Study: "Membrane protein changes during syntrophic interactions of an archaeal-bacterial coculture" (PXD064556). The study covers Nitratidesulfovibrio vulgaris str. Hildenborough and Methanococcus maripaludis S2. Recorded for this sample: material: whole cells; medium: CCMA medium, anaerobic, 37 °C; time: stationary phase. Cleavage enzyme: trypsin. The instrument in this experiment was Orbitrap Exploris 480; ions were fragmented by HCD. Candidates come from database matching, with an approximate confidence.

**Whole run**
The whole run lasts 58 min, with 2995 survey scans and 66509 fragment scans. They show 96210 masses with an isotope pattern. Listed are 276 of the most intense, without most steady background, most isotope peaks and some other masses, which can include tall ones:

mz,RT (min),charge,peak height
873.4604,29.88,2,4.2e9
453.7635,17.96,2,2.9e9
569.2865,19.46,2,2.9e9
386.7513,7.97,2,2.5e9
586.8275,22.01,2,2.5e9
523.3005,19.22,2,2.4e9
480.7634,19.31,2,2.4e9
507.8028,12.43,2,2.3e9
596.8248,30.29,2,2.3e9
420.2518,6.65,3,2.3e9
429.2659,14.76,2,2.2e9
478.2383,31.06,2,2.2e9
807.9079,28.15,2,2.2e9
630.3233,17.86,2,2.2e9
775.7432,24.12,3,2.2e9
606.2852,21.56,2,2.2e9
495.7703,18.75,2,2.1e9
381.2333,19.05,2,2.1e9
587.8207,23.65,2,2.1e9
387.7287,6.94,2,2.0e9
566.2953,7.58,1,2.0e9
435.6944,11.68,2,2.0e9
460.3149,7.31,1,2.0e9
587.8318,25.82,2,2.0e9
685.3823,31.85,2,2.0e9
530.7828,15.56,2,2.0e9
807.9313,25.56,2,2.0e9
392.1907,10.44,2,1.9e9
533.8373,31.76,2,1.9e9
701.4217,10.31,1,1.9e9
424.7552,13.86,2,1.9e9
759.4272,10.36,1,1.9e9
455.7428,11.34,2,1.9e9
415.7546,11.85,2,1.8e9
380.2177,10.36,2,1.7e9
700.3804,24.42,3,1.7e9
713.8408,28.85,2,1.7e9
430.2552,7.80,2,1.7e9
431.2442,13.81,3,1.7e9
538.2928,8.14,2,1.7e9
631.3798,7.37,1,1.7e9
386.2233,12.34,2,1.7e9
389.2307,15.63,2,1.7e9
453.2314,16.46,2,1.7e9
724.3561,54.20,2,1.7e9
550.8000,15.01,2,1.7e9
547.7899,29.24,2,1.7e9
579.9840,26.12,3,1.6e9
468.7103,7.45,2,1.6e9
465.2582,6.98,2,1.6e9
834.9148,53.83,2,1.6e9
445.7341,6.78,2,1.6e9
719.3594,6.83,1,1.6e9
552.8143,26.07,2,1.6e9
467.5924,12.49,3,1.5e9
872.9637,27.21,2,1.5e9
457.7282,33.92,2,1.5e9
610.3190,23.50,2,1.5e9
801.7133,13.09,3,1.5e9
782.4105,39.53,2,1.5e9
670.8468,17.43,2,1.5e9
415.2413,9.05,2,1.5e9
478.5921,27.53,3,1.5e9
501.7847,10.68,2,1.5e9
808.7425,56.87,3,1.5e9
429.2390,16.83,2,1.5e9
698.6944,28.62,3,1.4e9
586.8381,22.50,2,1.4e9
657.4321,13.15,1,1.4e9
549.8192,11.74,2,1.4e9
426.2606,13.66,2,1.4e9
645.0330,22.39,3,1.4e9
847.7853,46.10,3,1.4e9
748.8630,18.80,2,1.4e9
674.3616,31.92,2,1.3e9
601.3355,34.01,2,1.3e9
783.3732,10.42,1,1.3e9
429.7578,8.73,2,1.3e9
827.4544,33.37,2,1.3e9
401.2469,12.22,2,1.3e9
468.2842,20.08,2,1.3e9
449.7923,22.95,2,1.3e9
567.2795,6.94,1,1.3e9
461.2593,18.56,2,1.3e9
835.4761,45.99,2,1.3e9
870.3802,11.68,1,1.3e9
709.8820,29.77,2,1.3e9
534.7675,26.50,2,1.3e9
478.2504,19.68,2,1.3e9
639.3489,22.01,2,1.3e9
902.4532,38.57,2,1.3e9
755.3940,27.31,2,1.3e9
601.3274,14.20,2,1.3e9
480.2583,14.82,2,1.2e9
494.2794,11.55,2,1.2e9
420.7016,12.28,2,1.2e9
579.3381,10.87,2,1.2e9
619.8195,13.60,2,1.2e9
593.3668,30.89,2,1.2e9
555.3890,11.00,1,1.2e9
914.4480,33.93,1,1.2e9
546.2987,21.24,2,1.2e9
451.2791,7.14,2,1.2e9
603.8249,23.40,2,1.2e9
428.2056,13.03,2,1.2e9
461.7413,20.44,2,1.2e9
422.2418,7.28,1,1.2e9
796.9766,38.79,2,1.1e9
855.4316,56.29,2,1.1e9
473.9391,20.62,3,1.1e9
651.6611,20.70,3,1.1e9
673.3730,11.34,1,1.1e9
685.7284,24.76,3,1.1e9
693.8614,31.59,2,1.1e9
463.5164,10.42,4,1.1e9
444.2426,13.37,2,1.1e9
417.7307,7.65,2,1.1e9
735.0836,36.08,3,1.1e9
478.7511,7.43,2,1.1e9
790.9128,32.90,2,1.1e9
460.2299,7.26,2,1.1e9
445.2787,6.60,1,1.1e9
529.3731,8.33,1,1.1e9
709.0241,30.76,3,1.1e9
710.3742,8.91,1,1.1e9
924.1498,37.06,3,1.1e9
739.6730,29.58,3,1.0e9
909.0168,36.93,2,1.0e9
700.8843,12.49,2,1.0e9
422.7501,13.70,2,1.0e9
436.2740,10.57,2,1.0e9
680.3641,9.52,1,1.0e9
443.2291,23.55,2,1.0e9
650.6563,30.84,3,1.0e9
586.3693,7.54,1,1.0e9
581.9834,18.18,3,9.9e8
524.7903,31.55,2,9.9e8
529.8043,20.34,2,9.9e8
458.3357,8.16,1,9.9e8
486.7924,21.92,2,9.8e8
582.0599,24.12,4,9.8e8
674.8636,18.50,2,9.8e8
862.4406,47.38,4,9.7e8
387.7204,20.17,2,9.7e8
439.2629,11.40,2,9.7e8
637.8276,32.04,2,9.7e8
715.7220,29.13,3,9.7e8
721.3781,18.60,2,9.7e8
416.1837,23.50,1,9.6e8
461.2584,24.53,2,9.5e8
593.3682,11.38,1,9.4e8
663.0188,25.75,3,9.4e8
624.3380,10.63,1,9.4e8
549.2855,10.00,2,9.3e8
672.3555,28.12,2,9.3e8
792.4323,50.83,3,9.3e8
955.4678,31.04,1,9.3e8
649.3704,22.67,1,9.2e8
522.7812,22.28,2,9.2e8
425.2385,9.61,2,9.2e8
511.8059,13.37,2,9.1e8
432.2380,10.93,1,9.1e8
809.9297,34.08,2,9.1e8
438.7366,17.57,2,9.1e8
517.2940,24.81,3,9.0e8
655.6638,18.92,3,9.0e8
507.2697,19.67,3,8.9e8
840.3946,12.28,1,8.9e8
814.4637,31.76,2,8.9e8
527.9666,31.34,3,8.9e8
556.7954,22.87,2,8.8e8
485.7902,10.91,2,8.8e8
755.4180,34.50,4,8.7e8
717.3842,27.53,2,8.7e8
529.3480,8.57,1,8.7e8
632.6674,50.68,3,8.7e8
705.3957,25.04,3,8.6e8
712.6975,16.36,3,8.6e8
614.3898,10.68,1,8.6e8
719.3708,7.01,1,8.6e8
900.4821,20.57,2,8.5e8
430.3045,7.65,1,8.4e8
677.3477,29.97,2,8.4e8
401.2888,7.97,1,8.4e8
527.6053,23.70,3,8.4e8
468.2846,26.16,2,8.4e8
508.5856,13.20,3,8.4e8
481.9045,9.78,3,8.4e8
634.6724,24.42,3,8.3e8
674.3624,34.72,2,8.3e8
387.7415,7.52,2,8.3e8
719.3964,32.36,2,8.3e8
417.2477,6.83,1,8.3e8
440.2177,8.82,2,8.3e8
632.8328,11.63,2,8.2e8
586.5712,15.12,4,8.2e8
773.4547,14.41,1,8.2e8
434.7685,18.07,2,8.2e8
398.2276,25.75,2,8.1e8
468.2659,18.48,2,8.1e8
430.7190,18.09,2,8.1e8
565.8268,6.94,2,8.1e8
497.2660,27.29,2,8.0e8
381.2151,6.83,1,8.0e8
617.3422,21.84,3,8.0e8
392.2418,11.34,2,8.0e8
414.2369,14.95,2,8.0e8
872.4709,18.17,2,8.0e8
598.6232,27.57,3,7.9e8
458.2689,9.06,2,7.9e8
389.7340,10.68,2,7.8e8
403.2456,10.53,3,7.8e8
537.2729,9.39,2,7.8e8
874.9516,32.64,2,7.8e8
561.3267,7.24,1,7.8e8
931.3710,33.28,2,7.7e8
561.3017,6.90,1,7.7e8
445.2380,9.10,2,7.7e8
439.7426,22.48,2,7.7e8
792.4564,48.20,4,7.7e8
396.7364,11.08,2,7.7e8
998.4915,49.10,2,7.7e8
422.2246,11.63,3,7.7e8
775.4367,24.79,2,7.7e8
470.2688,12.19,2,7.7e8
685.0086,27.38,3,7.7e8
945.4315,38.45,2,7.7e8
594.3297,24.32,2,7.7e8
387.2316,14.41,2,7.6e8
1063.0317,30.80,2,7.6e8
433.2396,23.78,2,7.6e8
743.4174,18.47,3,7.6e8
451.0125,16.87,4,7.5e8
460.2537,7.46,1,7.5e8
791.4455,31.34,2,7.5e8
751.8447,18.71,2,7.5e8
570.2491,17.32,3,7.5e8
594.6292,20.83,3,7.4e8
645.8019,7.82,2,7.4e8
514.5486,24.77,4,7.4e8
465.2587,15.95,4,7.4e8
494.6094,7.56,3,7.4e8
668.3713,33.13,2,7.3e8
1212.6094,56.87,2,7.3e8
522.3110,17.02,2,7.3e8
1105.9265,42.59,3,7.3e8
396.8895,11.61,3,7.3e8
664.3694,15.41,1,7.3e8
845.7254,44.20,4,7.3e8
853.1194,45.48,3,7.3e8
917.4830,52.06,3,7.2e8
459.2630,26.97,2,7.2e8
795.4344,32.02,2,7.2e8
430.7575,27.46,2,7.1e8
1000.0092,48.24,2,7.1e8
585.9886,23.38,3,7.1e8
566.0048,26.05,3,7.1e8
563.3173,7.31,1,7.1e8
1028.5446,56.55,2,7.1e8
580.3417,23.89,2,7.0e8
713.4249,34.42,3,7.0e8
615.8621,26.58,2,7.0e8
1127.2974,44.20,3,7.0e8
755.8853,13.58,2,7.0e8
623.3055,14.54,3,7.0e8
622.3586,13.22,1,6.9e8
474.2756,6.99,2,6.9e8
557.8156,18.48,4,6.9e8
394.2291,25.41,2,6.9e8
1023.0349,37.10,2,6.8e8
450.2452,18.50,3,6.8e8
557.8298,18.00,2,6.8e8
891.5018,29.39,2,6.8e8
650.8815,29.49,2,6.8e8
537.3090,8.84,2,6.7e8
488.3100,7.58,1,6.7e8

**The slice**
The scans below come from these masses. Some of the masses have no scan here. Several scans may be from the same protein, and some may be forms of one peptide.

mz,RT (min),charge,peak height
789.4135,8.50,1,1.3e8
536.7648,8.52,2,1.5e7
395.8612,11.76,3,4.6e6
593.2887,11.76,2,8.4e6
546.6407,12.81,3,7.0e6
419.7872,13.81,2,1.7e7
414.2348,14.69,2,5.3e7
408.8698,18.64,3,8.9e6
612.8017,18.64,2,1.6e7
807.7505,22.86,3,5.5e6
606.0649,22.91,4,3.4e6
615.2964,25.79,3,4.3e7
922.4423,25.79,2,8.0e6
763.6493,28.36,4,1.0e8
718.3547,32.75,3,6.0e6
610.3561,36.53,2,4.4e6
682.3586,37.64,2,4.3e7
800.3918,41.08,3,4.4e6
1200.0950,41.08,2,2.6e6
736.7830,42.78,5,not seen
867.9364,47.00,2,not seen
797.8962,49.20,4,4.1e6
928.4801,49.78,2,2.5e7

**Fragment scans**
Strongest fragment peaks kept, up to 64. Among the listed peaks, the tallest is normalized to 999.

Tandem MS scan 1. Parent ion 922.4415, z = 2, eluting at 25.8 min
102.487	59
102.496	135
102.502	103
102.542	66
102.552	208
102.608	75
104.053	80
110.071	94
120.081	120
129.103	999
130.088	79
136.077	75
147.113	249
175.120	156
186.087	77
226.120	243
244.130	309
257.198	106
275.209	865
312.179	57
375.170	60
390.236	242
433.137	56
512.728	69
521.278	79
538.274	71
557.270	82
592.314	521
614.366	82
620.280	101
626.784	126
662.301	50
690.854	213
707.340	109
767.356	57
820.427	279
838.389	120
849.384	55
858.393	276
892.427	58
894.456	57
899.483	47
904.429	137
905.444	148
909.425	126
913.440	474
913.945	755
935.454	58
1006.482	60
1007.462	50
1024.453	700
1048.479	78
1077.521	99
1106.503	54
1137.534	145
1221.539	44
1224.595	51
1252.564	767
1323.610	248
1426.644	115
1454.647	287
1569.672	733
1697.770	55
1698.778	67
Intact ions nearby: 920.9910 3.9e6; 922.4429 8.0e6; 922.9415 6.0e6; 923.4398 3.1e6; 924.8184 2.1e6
Labelled peaks: y1 (147.113), y2 (275.209), y3 (390.236), y4 (521.278), y5 (592.314), y6 (707.340), y7 (820.427), y8 (935.454), y9 (1006.482), y10 (1077.521), y11 (1224.595), y12++ (690.854), b2 (186.087), b5 (620.280), b6 (767.356), b7 (838.389), b8 (909.425), b9 (1024.453), b9++ (512.728), b10 (1137.534), b11 (1252.564), b11++ (626.784), b12 (1323.610), b12++ (662.301), b13 (1454.647), b14 (1569.672), b15 (1697.770), b15++ (849.384), y1-H2O (129.103), y1-NH3 (130.088), y2-H2O (257.198), a13 (1426.644), prec-H2O++ (913.440), DK internal (244.130), MDK internal (375.170), DAMD internal (433.137), imm(M) (104.053), imm(F) (120.081), imm(Y) (136.077), prec-H2O++ isotope (913.945), b15 isotope (1698.778)
Peptide: ANYDRFAADIDAMDKK
Assignment confidence: very strong

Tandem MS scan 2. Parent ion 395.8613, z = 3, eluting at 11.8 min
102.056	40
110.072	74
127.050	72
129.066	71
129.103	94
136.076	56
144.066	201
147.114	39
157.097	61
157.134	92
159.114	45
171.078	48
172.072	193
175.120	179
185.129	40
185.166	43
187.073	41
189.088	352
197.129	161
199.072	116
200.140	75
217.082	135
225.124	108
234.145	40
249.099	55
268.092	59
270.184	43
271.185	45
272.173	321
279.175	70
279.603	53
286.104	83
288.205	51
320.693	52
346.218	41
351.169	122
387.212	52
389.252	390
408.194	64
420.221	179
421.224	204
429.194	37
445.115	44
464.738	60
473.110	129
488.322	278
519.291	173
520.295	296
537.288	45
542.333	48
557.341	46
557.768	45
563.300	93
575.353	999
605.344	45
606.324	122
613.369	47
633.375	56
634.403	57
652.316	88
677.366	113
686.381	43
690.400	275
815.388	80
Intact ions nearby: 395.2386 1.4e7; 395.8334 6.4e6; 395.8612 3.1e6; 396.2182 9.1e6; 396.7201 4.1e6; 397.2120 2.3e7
Labelled peaks: y2 (272.173), y4 (537.288), y5 (652.316), y6 (815.388), y6++ (408.194), y7++ (464.738), y9++ (557.768), b2 (129.066), imm(E) (102.056), imm(H) (110.072), imm(Y) (136.076)
Peptide: AGELYDQHRP
Assignment confidence: strong

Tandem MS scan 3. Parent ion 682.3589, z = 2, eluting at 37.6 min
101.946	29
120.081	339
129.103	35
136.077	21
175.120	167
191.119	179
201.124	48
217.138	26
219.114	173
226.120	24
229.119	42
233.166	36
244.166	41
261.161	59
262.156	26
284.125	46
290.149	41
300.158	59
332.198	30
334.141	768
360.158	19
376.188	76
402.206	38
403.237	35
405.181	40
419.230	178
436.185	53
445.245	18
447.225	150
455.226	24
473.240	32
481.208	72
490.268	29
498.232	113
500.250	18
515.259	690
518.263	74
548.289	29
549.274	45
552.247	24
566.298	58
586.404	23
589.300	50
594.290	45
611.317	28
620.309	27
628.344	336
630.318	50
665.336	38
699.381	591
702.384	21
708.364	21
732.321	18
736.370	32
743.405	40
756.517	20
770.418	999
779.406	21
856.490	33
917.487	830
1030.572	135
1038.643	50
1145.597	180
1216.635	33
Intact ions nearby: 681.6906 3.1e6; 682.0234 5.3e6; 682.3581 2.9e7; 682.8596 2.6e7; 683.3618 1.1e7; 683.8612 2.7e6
Labelled peaks: y1 (175.120), y2 (290.149), y4 (515.259), y5 (628.344), y6 (699.381), y7 (770.418), y8 (917.487), y9 (1030.572), y10 (1145.597), y11 (1216.635), b2 (219.114), b3 (334.141), b4 (447.225), b5 (594.290), b6 (665.336), b7 (736.370), y4-NH3 (498.232), y5-NH3 (611.317), a2 (191.119), a4 (419.230), a5 (566.298), DL-CO internal (201.124), PQ internal (226.120), DL internal (229.119), LF-CO internal (233.166), LF internal (261.161), ADL internal (300.158), LFA internal (332.198), DLF internal (376.188), LFAA internal (403.237), imm(F) (120.081)
Peptide: FADLFAALPQDR
Assignment confidence: very strong
Probable second peptide in the scan: MLETAGEIADGVLINASNPK (3+), giving y2 (244.166), y4 (445.245), b7 (732.321), y7 (743.405), y8 (856.490)

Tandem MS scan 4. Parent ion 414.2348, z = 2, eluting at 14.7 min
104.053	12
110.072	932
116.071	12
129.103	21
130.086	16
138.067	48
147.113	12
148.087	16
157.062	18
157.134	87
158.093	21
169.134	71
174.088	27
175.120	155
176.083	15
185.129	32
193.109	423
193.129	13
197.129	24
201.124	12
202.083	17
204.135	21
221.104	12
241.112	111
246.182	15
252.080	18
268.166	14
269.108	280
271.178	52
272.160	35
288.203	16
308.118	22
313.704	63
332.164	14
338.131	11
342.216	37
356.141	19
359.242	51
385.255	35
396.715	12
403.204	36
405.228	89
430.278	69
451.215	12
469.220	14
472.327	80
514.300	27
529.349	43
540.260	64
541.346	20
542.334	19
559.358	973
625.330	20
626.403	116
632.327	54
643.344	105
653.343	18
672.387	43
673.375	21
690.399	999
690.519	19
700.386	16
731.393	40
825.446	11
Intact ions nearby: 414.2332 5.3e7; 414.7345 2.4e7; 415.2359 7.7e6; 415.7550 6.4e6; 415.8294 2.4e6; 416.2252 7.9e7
Labelled peaks: y1 (175.120), y2 (288.203), y3 (359.242), y4 (472.327), y5 (559.358), y6 (690.399), b2 (269.108), b3 (356.141), b4 (469.220), b5 (540.260), b6 (653.343), y1-NH3 (158.093), y2-NH3 (271.178), y3-NH3 (342.216), y5-H2O (541.346), y5-NH3 (542.334), y6-H2O (672.387), y6-NH3 (673.375), b3-H2O (338.131), b4-H2O (451.215), a2 (241.112), prec-H2O++ (405.228), LA-CO internal (157.134), LA internal (185.129), SL internal (201.124), SLA internal (272.160), MSL internal (332.164), MSLA internal (403.204), imm(M) (104.053), imm(H) (110.072)
Peptide: HMSLAIR
Assignment confidence: very strong

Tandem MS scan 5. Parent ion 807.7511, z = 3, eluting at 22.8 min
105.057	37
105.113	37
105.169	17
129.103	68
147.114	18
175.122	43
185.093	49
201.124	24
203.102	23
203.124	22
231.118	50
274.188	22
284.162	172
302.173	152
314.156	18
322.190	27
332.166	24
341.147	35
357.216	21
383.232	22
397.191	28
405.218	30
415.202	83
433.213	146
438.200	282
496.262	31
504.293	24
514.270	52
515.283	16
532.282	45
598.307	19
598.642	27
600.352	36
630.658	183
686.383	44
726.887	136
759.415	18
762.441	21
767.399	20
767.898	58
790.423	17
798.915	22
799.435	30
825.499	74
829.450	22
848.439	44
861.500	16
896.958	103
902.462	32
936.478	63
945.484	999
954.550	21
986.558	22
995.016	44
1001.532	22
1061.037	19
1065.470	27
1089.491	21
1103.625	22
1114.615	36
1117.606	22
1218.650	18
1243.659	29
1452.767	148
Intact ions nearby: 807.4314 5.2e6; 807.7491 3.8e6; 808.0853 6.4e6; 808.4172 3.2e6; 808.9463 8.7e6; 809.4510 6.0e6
Labelled peaks: y1 (175.122), y5 (600.352), y7 (825.499), y8 (954.550), y9 (1117.606), y10 (1218.650), y12 (1452.767), y12++ (726.887), y15++ (848.439), y16++ (896.958), y17++ (945.484), y18++ (995.016), b2 (203.102), b3 (302.173), b4 (433.213), b5 (532.282), y17-H2O++ (936.478), b2-H2O (185.093), b3-H2O (284.162), b4-H2O (415.202), b5-H2O (514.270), a4 (405.218), TV internal (201.124), VM-CO internal (203.124), VM internal (231.118), TVM-H2O internal (314.156), TVM internal (332.166), PGAD internal (341.147), PPGAD internal (438.200)
Peptide: TTVMVPPGADPHTYEPKPSQLR
Assignment confidence: very strong

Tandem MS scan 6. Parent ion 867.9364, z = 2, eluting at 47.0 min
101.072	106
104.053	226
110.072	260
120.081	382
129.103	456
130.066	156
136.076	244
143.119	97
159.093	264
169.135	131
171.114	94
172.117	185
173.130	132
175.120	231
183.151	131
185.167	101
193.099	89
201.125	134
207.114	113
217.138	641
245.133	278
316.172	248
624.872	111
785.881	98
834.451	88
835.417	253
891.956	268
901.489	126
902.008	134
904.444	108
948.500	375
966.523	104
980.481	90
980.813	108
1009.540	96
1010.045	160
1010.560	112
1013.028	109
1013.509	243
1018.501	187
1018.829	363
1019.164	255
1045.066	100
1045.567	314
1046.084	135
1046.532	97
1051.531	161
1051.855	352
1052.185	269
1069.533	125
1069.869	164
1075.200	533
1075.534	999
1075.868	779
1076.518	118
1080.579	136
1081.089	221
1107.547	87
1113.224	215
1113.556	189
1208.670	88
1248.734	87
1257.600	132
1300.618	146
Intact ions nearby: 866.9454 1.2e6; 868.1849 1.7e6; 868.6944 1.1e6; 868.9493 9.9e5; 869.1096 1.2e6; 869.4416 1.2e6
Labelled peaks: none
Peptide: unidentified

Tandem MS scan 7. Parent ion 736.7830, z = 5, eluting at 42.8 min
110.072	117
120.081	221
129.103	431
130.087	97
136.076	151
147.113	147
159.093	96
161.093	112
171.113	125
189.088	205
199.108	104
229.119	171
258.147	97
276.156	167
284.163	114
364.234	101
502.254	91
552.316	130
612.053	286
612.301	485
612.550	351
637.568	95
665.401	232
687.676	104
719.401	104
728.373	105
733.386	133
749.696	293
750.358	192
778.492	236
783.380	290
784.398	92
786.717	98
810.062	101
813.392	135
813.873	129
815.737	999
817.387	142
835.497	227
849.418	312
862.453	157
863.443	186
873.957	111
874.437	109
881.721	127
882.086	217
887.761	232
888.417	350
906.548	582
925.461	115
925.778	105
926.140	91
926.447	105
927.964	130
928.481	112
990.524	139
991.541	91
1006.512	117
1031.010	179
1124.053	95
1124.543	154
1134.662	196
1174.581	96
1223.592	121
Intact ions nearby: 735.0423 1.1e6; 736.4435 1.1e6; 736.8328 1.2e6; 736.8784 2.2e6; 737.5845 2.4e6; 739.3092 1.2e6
Labelled peaks: y1 (147.113), y2 (276.156), y4 (502.254), y18++ (1031.010), y18+++ (687.676), y19++ (1124.053), y19+++ (749.696), y20++ (1174.581), y20+++ (783.380), y21+++ (815.737), y22+++ (849.418), y23+++ (887.761), y24+++ (925.461), b2 (189.088), b5 (552.316), b6 (665.401), b7 (778.492), b8 (835.497), b9 (906.548), b11 (1134.662), y1-H2O (129.103), y1-NH3 (130.087), y2-H2O (258.147), b3-H2O (284.163), a2 (161.093), prec-NH3^5 (733.386), LG internal (171.113), TP internal (199.108), LD internal (229.119), imm(H) (110.072), imm(F) (120.081), imm(W) (159.093)
Peptide: STLLHLLGALDTPTWGKLHFLDRDMGAMSPEEK
Assignment confidence: strong

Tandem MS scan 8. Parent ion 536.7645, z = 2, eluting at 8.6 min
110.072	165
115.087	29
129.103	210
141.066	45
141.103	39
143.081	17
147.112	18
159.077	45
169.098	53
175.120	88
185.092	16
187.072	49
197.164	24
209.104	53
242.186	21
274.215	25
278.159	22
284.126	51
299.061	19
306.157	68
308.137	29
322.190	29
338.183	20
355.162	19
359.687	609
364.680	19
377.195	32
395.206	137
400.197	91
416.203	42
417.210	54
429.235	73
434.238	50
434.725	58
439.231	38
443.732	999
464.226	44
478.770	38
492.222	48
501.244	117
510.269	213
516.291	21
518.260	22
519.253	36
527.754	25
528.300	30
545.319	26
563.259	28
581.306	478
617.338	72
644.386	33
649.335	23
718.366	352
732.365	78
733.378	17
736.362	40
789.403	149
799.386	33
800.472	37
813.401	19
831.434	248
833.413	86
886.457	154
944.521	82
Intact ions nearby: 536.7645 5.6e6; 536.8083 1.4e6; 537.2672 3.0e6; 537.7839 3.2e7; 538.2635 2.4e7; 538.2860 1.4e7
Labelled peaks: y1 (175.120), y2 (338.183), y3 (439.231), y4 (510.269), y5 (581.306), y6 (718.366), y6++ (359.687), y7 (789.403), y7++ (395.206), y8 (886.457), y8++ (443.732), y9++ (501.244), b2 (187.072), b3 (284.126), b4 (355.162), b5 (492.222), b6 (563.259), y8-H2O++ (434.725), a2 (159.077), a5 (464.226), prec-H2O++ (527.754), AA-CO internal (115.087), PA-CO internal (141.103), AA internal (143.081), PA internal (169.098), AH internal (209.104), PAH internal (306.157), PAHA internal (377.195), imm(H) (110.072)
Peptide: ADPAHAATYR
Assignment confidence: very strong

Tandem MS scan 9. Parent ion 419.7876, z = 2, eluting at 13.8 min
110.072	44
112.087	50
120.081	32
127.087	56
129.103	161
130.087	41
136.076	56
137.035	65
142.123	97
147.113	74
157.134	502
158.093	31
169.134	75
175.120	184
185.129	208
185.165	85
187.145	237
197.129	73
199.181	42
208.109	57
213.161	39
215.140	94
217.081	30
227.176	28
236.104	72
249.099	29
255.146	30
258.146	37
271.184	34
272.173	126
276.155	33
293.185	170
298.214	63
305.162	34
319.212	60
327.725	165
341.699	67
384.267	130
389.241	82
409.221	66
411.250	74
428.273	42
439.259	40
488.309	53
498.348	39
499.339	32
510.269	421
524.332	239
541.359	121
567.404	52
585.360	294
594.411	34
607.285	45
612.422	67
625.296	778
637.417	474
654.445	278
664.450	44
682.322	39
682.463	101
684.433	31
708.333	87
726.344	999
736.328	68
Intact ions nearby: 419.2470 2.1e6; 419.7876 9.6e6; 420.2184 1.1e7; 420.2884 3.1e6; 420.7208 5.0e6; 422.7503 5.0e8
Labelled peaks: y1 (175.120), y2 (272.173), y3 (428.273), y4 (541.359), y4++ (271.184), y5 (654.445), y5++ (327.725), y6++ (384.267), b2 (185.129), b3 (298.214), b5 (567.404), b6 (664.450), y1-NH3 (158.093), y2-NH3 (255.146), y3-NH3 (411.250), y4-NH3 (524.332), y5-NH3 (637.417), y5-NH3++ (319.212), a2 (157.134), imm(R-NH3) (112.087)
Peptide: AILLRPR
Assignment confidence: very strong
Probable second peptide in the scan: ITDTSFR (2+), giving b2 (215.140), y3 (409.221), y4 (510.269), y5 (625.296), y6 (726.344)

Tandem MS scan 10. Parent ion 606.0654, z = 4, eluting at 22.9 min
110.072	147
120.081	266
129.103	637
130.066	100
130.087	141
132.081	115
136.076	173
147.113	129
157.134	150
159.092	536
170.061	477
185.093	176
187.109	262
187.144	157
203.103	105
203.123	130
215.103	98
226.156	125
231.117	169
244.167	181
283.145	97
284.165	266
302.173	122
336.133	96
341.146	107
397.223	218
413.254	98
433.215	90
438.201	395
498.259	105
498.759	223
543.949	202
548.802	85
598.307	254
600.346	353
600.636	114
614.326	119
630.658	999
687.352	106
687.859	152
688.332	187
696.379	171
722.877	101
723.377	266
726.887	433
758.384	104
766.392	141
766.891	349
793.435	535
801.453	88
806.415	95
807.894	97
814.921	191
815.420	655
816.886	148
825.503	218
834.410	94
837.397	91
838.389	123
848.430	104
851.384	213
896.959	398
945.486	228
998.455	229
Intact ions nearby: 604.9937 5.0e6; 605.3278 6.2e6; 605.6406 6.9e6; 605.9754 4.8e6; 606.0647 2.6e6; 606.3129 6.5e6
Same neutral mass as scan 5, in a different charge state and at about the same time. The peaks in common include that scan's b3, b4, y5, y7, y12++, y15++, y16++ and y17++.
Labelled peaks: y5 (600.346), y7 (825.503), y7++ (413.254), y12++ (726.887), y15++ (848.430), y16++ (896.959), y16+++ (598.307), y17++ (945.486), y17+++ (630.658), b2 (203.103), b3 (302.173), b4 (433.215), b2-H2O (185.093), b3-H2O (284.165), b16-H2O++ (838.389), PGAD internal (341.146), PPGAD internal (438.201), imm(H) (110.072), imm(Y) (136.076)
Peptide: TTVMVPPGADPHTYEPKPSQLR
Assignment confidence: strong

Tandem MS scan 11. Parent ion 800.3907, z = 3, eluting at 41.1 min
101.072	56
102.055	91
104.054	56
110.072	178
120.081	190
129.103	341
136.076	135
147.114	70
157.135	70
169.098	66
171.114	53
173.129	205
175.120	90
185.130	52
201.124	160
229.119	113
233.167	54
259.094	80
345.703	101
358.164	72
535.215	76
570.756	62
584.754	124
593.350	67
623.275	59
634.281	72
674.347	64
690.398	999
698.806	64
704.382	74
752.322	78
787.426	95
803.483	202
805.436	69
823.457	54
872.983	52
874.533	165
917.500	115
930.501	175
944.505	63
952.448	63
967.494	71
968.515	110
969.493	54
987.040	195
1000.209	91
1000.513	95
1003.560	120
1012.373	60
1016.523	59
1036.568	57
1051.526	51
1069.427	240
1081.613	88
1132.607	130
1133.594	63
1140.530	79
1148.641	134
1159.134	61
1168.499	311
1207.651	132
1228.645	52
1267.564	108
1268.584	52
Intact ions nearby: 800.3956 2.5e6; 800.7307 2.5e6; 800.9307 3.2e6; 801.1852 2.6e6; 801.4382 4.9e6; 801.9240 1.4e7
Labelled peaks: y1 (175.120), y5 (593.350), y6 (690.398), y6++ (345.703), y7 (803.483), y9 (1003.560), y10 (1132.607), b6 (623.275), b7 (752.322), b10 (1069.427), b10++ (535.215), b11 (1168.499), b11++ (584.754), b12 (1267.564), b12++ (634.281), b13++ (698.806), AL-CO internal (157.135), AL internal (185.130), VE-CO internal (201.124), VE internal (229.119), EE internal (259.094), VEE internal (358.164), imm(E) (102.055), imm(M) (104.054), imm(H) (110.072), imm(F) (120.081)
Peptide: AADDHIEMEGVVEEALPGTLFR
Assignment confidence: strong

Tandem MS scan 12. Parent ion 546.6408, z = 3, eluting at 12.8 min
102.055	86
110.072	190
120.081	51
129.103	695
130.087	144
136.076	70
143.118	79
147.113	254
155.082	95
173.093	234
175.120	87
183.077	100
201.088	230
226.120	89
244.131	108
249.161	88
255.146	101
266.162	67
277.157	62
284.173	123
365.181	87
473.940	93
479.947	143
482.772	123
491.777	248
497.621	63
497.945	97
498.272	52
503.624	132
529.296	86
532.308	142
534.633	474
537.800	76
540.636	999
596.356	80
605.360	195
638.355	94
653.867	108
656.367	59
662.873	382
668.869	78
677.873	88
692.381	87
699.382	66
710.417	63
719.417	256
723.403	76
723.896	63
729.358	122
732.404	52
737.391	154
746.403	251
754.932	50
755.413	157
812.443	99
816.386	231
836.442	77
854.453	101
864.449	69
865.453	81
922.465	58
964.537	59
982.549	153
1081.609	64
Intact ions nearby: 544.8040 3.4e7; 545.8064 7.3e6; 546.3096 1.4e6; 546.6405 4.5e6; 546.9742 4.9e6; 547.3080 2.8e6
Labelled peaks: y1 (147.113), y2 (284.173), y7 (812.443), y9 (982.549), y9++ (491.777), y10 (1081.609), y11++ (605.360), y12++ (662.873), y13++ (719.417), y13+++ (479.947), y14++ (754.932), y14+++ (503.624), b2 (201.088), b6 (656.367), b13++ (677.873), b14++ (746.403), y1-H2O (129.103), y1-NH3 (130.087), y2-H2O (266.162), y9-H2O (964.537), y9-H2O++ (482.772), y10-H2O++ (532.308), y11-H2O++ (596.356), y12-H2O++ (653.867), y13-H2O++ (710.417), b2-H2O (183.077), b6-H2O (638.355), b13-H2O++ (668.869), b14-H2O++ (737.391), a1 (102.055), a2 (173.093), prec-H2O+++ (540.636), DK internal (244.131), imm(H) (110.072)
Peptide: EALDKVGLSGRVEHK
Assignment confidence: very strong

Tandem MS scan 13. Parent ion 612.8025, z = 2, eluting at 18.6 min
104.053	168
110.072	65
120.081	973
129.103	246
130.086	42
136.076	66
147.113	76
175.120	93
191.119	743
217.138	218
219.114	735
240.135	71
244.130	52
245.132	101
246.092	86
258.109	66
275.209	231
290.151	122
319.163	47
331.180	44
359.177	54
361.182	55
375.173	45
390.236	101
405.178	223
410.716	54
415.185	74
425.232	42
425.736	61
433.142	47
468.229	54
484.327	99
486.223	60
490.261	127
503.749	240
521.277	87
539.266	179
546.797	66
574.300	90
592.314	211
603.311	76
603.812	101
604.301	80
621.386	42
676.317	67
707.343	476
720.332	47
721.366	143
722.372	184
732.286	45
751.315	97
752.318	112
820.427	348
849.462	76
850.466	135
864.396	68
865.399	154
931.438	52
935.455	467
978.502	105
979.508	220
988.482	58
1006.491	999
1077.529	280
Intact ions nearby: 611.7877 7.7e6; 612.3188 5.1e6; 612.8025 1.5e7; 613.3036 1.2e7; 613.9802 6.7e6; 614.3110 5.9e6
Against scan 1, the neutral mass is about 619.28 Da lighter. The peaks in common include scan 1's y3, y4, y5, y6, y7, y8, y9 and y10. Shifted by that mass: that scan's b7 to 219.114 (b2 here), b8 to 290.151 (b3 here), b9 to 405.178 (b4 here).
Labelled peaks: y1 (147.113), y2 (275.209), y3 (390.236), y4 (521.277), y5 (592.314), y6 (707.343), y7 (820.427), y7++ (410.716), y8 (935.455), y8++ (468.229), y9 (1006.491), y9++ (503.749), y10 (1077.529), y10++ (539.266), b2 (219.114), b3 (290.151), b4 (405.178), y1-H2O (129.103), y1-NH3 (130.086), y5-H2O (574.300), y9-H2O (988.482), a2 (191.119), DK internal (244.130), AAD internal (258.109), MDK internal (375.173), ADID internal (415.185), DAMD internal (433.142), imm(M) (104.053), imm(F) (120.081)
Peptide: FAADIDAMDKK
Assignment confidence: very strong
Probable second peptide in the scan: MLEKFNVGER (2+), giving y1 (175.120), b2 (245.132), y3 (361.182), y6 (721.366), y7 (849.462), y8 (978.502)

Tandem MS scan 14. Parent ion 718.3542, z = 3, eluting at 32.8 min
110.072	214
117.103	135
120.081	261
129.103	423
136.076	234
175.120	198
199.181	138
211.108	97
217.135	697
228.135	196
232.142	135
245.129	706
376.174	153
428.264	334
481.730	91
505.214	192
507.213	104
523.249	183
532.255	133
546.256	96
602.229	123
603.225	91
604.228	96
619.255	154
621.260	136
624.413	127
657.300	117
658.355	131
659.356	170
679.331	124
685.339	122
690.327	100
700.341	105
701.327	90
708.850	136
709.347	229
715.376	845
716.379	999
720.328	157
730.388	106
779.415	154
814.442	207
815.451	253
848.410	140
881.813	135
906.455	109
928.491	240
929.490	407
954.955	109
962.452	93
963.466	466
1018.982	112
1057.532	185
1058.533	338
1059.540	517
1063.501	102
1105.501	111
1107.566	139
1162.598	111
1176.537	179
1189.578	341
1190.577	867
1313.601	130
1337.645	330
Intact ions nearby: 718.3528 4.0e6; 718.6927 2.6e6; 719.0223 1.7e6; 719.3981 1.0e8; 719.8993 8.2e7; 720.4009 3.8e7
Labelled peaks: y1 (175.120), y2 (232.142), y6 (659.356), y7 (730.388), y10 (1105.501), y11 (1176.537), y12 (1313.601), y12++ (657.300), y18++ (963.466), b2 (228.135), y18-NH3++ (954.955), y19-NH3++ (1018.982), b2-NH3 (211.108), imm(H) (110.072)
Peptide: VQNNSAILHAEMDALENAGR
Assignment confidence: very strong

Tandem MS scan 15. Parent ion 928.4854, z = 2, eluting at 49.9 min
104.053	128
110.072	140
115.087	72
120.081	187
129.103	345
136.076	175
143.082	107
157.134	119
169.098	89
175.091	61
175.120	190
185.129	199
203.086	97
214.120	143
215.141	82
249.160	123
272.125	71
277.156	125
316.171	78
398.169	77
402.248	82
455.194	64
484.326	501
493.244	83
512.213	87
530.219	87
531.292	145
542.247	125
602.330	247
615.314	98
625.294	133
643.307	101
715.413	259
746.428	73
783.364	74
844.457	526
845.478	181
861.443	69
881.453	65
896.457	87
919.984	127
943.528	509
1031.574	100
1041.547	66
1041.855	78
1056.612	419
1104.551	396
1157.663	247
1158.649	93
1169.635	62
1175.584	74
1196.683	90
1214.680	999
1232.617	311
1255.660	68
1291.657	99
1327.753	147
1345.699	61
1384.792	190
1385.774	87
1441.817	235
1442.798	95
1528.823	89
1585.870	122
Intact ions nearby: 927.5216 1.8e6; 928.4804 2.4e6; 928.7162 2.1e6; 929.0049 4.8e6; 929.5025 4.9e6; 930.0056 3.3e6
Labelled peaks: y1 (175.120), y9 (1104.551), y10 (1175.584), y11 (1232.617), y12 (1345.699), b2 (277.156), b4-H2O (493.244), a2 (249.160), imm(F) (120.081), imm(Y) (136.076)
Peptide: IYFSIGAPFEDAWLAR
Assignment confidence: strong

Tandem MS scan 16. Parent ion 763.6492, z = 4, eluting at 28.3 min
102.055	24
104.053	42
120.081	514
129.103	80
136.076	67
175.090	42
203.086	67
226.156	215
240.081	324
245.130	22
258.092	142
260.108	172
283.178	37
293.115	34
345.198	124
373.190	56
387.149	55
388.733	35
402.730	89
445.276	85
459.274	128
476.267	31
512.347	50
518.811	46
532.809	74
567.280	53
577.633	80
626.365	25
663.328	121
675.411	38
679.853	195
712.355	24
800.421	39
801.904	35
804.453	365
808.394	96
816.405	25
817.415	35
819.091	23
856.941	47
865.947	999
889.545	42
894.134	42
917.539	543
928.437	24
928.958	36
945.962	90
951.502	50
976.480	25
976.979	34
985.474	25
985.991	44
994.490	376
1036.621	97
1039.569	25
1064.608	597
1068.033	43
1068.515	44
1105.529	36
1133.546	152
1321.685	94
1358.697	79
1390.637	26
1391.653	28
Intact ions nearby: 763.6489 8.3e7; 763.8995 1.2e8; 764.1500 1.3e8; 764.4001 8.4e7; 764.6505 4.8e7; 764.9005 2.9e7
Labelled peaks: none
Peptide: unknown

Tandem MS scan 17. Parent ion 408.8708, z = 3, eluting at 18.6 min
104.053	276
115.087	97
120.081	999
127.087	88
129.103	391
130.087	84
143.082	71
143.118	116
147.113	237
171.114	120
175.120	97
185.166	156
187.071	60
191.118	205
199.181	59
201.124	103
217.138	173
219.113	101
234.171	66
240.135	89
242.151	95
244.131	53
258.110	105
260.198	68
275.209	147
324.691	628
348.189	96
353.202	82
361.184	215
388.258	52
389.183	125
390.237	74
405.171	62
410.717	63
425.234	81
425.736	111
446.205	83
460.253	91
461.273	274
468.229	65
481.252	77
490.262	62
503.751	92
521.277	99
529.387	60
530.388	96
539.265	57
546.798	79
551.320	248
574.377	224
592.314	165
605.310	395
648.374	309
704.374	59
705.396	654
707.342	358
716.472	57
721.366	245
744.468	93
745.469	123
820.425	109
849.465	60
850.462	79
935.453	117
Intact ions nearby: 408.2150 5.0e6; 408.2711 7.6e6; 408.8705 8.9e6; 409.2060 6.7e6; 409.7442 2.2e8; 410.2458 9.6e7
Same neutral mass as scan 13, at another charge and at about the same time. The peaks in common include that scan's y5, y6, y7, y7++, y8, y8++, y9++ and y10++.
Labelled peaks: y1 (147.113), y2 (275.209), y3 (390.237), y4 (521.277), y5 (592.314), y6 (707.342), y7 (820.425), y7++ (410.717), y8 (935.453), y8++ (468.229), y9++ (503.751), y10++ (539.265), b2 (219.113), y1-H2O (129.103), y1-NH3 (130.087), a2 (191.118), AAD internal (258.110), AMDK internal (446.205), imm(M) (104.053), imm(F) (120.081)
Peptide: FAADIDAMDKK
Assignment confidence: very strong
Probable second peptide in the scan: LGPYQIK (2+), giving b2 (171.114), y2 (260.198), y3 (388.258), y4 (551.320), y5 (648.374), y6 (705.396)

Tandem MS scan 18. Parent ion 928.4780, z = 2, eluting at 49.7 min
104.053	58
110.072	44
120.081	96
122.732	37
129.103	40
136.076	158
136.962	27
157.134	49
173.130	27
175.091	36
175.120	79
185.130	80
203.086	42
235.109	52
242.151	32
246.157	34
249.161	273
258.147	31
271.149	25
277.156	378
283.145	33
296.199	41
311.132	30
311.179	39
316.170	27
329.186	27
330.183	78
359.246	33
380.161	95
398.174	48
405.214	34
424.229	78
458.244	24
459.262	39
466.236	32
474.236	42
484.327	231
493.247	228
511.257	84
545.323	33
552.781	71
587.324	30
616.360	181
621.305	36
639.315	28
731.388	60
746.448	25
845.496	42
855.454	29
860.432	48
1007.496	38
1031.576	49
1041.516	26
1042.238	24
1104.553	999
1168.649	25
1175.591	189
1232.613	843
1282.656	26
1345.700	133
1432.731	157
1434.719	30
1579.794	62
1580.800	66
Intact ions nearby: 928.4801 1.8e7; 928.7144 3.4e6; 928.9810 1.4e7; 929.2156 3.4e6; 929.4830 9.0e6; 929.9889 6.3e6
Same precursor as scan 15 and at about the same time. Shared peaks include that scan's b2, y1, y9, y10, y11 and y12.
Labelled peaks: y1 (175.120), y2 (246.157), y3 (359.246), y4 (545.323), y5 (616.360), y6 (731.388), y7 (860.432), y8 (1007.496), y9 (1104.553), y9++ (552.781), y10 (1175.591), y11 (1232.613), y12 (1345.700), y13 (1432.731), y14 (1579.794), b2 (277.156), b3 (424.229), b4 (511.257), b4-H2O (493.247), a2 (249.161), LA-CO internal (157.134), LA internal (185.130), FS internal (235.109), IGA internal (242.151), SIG internal (258.147), SIGA internal (329.186), YFS-H2O internal (380.161), YFS internal (398.174), FSIG internal (405.214), imm(F) (120.081), imm(Y) (136.076), y14 isotope (1580.800)
Peptide: IYFSIGAPFEDAWLAR
Assignment confidence: very strong

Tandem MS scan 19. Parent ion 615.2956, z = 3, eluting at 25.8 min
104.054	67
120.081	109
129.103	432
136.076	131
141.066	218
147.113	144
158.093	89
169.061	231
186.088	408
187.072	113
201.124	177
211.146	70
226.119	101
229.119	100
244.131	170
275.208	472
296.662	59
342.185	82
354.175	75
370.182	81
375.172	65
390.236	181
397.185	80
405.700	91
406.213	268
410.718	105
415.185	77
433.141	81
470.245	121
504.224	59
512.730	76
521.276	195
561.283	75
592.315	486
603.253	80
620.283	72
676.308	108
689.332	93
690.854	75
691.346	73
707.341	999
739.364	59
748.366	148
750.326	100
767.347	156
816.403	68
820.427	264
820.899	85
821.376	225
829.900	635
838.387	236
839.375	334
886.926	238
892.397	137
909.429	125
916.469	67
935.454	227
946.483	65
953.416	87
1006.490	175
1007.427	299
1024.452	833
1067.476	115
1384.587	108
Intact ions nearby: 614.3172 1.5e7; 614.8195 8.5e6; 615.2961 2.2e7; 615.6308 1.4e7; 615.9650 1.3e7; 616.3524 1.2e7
The same neutral mass as scan 1, in a different charge state and at about the same time. Recurring here: scan 1's y3, y4, y5, y6, y7, y8, y9 and y12++.
Labelled peaks: y1 (147.113), y2 (275.208), y3 (390.236), y4 (521.276), y5 (592.315), y5++ (296.662), y6 (707.341), y6++ (354.175), y7 (820.427), y7++ (410.718), y8 (935.454), y9 (1006.490), y12++ (690.854), y13++ (748.366), y14++ (829.900), y15++ (886.926), b2 (186.088), b5 (620.283), b6 (767.347), b7 (838.387), b8 (909.429), b9 (1024.452), b9++ (512.730), y1-H2O (129.103), y6-H2O (689.332), y13-H2O++ (739.364), y14-H2O++ (820.899), b2-NH3 (169.061), b5-NH3 (603.253), b6-NH3 (750.326), b6-H2O++ (375.172), b8-NH3 (892.397), b9-NH3 (1007.427), a2 (158.093), AD internal (187.072), DI-CO internal (201.124), DI internal (229.119), DK internal (244.131), ADID internal (415.185), DAMD internal (433.141), imm(M) (104.054), imm(F) (120.081), imm(Y) (136.076)
Peptide: ANYDRFAADIDAMDKK
Assignment confidence: very strong

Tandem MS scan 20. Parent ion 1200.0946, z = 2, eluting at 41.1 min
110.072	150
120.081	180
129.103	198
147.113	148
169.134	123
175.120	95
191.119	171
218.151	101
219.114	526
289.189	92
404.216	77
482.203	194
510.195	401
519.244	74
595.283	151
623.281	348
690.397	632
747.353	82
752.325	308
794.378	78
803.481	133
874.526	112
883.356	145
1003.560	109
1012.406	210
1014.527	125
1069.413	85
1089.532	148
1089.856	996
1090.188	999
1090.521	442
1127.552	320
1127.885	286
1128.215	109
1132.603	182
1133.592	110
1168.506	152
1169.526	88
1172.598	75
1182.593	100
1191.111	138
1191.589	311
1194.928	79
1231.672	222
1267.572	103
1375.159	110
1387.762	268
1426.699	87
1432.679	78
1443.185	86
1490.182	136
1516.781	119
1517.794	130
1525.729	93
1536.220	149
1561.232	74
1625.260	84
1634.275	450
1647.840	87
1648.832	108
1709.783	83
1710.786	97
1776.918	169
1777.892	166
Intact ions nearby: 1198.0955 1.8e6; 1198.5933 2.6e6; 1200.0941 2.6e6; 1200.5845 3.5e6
The same neutral mass as scan 11, at another charge and at about the same time. The peaks in common include scan 11's b10, b11, b12, y1, y6, y7, y9 and y10.
Labelled peaks: y1 (175.120), y6 (690.397), y7 (803.481), y8 (874.526), y9 (1003.560), y10 (1132.603), y11 (1231.672), y13 (1387.762), y15 (1647.840), y16 (1776.918), b5 (510.195), b6 (623.281), b7 (752.325), b8 (883.356), b9 (1012.406), b10 (1069.413), b11 (1168.506), b12 (1267.572), b16 (1709.783), a5 (482.203), a6 (595.283), prec-NH3++ (1191.589), imm(H) (110.072), imm(F) (120.081), y15 isotope (1648.832), b16 isotope (1710.786)
Peptide: AADDHIEMEGVVEEALPGTLFR
Assignment confidence: very strong

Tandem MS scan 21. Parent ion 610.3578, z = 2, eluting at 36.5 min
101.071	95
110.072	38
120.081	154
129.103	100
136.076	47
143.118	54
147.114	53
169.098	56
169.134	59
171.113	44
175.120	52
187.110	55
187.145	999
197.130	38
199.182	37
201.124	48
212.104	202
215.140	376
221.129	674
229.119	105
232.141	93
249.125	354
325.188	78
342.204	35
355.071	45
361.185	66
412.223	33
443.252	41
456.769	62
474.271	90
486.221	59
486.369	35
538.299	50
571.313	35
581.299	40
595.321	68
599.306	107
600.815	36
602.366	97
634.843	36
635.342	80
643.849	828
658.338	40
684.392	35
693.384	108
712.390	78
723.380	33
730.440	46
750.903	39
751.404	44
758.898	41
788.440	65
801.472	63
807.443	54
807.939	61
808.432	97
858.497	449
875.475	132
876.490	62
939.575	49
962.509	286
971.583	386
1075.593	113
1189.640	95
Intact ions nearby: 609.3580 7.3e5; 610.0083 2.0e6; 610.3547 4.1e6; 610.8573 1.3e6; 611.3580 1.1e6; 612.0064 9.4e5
Labelled peaks: y1 (147.114), y4 (486.369), y6 (730.440), y7 (801.472), y8 (858.497), y9 (971.583), b2 (249.125), y1-H2O (129.103), a2 (221.129), DLL internal (342.204), imm(F) (120.081)
Peptide: TFLGAEDLLIK
Assignment confidence: weak
Close rivals: TFLGAEDLLLK (weak)
These differ only by I and L, which have the same mass.
Probable second peptide in the scan: TLLDVPNLSSWKIEGR (3+), giving y1 (175.120), b2 (215.140), y2 (232.141), y3 (361.185), b4 (443.252), y4 (474.271), y5 (602.366), y6 (788.440), y7 (875.475), y8 (962.509), y9 (1075.593), y10 (1189.640)

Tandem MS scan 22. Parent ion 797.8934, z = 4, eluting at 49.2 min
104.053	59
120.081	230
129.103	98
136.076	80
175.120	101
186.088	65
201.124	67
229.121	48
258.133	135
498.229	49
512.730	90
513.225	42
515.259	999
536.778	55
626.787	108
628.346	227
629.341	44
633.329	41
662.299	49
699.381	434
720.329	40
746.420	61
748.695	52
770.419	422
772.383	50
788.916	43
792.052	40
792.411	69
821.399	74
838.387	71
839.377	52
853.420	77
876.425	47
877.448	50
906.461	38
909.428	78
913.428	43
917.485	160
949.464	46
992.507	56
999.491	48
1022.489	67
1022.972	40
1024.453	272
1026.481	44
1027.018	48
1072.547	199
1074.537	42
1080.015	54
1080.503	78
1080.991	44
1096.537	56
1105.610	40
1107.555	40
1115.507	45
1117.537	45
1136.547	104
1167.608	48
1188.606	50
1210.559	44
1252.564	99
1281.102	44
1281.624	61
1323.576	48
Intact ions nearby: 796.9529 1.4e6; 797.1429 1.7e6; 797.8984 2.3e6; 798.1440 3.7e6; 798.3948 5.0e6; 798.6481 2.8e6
Relative to scan 1, this peptide measures about 1344.68 Da heavier. The peaks in common include that scan's b2, b7, b8, b9, b9++, b11, b11++ and b12++.
Labelled peaks: y1 (175.120), y4 (515.259), y4++ (258.133), y5 (628.346), y6 (699.381), y7 (770.419), y8 (917.485), b2 (186.088), b7 (838.387), b8 (909.428), b9 (1024.453), b9++ (512.730), b11 (1252.564), b11++ (626.787), b12++ (662.299), b16++ (913.428), b18++ (1022.489), b19+++ (720.329), b20++ (1136.547), y4-NH3 (498.229), DI-CO internal (201.124), DI internal (229.121), imm(M) (104.053), imm(F) (120.081), imm(Y) (136.076)
Peptide: ANYDRFAADIDAMDKKFADLFAALPQDR
Assignment confidence: very strong

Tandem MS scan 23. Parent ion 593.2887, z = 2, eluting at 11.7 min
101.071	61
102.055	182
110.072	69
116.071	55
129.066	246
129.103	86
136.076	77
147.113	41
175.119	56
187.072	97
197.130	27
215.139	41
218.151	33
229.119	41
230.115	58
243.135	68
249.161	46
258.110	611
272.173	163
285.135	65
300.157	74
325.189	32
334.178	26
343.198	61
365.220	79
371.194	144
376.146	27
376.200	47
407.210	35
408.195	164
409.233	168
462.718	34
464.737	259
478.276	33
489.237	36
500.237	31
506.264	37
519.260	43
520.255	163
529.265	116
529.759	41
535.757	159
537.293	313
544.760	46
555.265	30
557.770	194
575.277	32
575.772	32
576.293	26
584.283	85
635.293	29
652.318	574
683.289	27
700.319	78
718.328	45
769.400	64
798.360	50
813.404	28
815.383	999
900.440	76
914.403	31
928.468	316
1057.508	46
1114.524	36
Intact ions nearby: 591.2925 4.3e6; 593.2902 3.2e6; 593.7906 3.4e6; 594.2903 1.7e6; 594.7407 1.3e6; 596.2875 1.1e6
Same neutral mass as scan 2, at another charge and at about the same time. Recurring here: that scan's b2, y2, y4, y5, y6, y6++, y7++ and y9++.
Labelled peaks: y1 (116.071), y2 (272.173), y3 (409.233), y4 (537.293), y5 (652.318), y6 (815.383), y6++ (408.195), y7 (928.468), y7++ (464.737), y8 (1057.508), y9 (1114.524), y9++ (557.770), b2 (129.066), b3 (258.110), b4 (371.194), b8 (914.403), b9++ (535.757), y5-NH3 (635.293), y6-NH3 (798.360), a2 (101.071), a3 (230.115), a4 (343.198), prec-H2O++ (584.283), GE internal (187.072), EL-CO internal (215.139), EL internal (243.135), GEL internal (300.157), imm(E) (102.055), imm(H) (110.072), imm(Y) (136.076)
Peptide: AGELYDQHRP
Assignment confidence: very strong

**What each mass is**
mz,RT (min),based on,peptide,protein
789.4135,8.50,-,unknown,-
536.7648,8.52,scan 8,ADPAHAATYR,"Cation ABC transporter, periplasmc-binding protein (Q72CE0)"
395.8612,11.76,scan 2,AGELYDQHRP,lolD
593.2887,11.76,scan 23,AGELYDQHRP,lolD
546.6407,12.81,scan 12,EALDKVGLSGRVEHK,lolD
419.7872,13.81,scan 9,AILLRPR,lolD
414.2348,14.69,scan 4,HMSLAIR,"Cation ABC transporter, periplasmc-binding protein (Q72CE0)"
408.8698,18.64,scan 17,FAADIDAMDKK,"Cation ABC transporter, periplasmc-binding protein (Q72CE0)"
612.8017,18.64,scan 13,FAADIDAMDKK,"Cation ABC transporter, periplasmc-binding protein (Q72CE0)"
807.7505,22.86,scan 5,TTVMVPPGADPHTYEPKPSQLR,"Cation ABC transporter, periplasmc-binding protein (Q72CE0)"
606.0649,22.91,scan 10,TTVMVPPGADPHTYEPKPSQLR,"Cation ABC transporter, periplasmc-binding protein (Q72CE0)"
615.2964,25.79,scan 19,ANYDRFAADIDAMDKK,"Cation ABC transporter, periplasmc-binding protein (Q72CE0)"
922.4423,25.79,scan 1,ANYDRFAADIDAMDKK,"Cation ABC transporter, periplasmc-binding protein (Q72CE0)"
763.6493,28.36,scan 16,unknown,-
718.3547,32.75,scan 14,VQNNSAILHAEMDALENAGR,"Cytidine/deoxycytidylate deaminase, zinc-binding region related protein (Q6LYW6)"
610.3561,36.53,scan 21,TFLGAEDLLIK (I or L uncertain),"Cytidine/deoxycytidylate deaminase, zinc-binding region related protein (Q6LYW6)"
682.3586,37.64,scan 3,FADLFAALPQDR,"Cation ABC transporter, periplasmc-binding protein (Q72CE0)"
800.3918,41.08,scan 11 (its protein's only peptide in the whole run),AADDHIEMEGVVEEALPGTLFR,infA2 (rests on one peptide)
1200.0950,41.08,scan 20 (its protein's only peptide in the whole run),AADDHIEMEGVVEEALPGTLFR,infA2 (rests on one peptide)
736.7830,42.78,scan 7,STLLHLLGALDTPTWGKLHFLDRDMGAMSPEEK,lolD
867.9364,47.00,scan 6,unknown,-
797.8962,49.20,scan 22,ANYDRFAADIDAMDKKFADLFAALPQDR,"Cation ABC transporter, periplasmc-binding protein (Q72CE0)"
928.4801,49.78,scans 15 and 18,IYFSIGAPFEDAWLAR,"Cation ABC transporter, periplasmc-binding protein (Q72CE0)"

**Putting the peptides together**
- Scans 1, 3, 4, 5, 8, 10, 13, 15, 17, 18, 19 and 22: 8 peptides of Cation ABC transporter, periplasmc-binding protein (DVU_1343, Q72CE0, Nitratidesulfovibrio vulgaris). These scans cover residues 72-93, 100-115, 186-192 and 198-235 of its 335 residues.
- Scans 2, 7, 9, 12 and 23: 4 peptides of Lipoprotein-releasing system ATP-binding protein LolD (lolD, Q729H7, Nitratidesulfovibrio vulgaris). These scans cover residues 53-85, 132-146, 163-169 and 224-233 of its 233 residues.
- Scans 14 and 21: 2 peptides of Cytidine/deoxycytidylate deaminase, zinc-binding region related protein (MMP0869, Q6LYW6, Methanococcus maripaludis). These scans cover residues 38-57 and 97-107 of its 141 residues.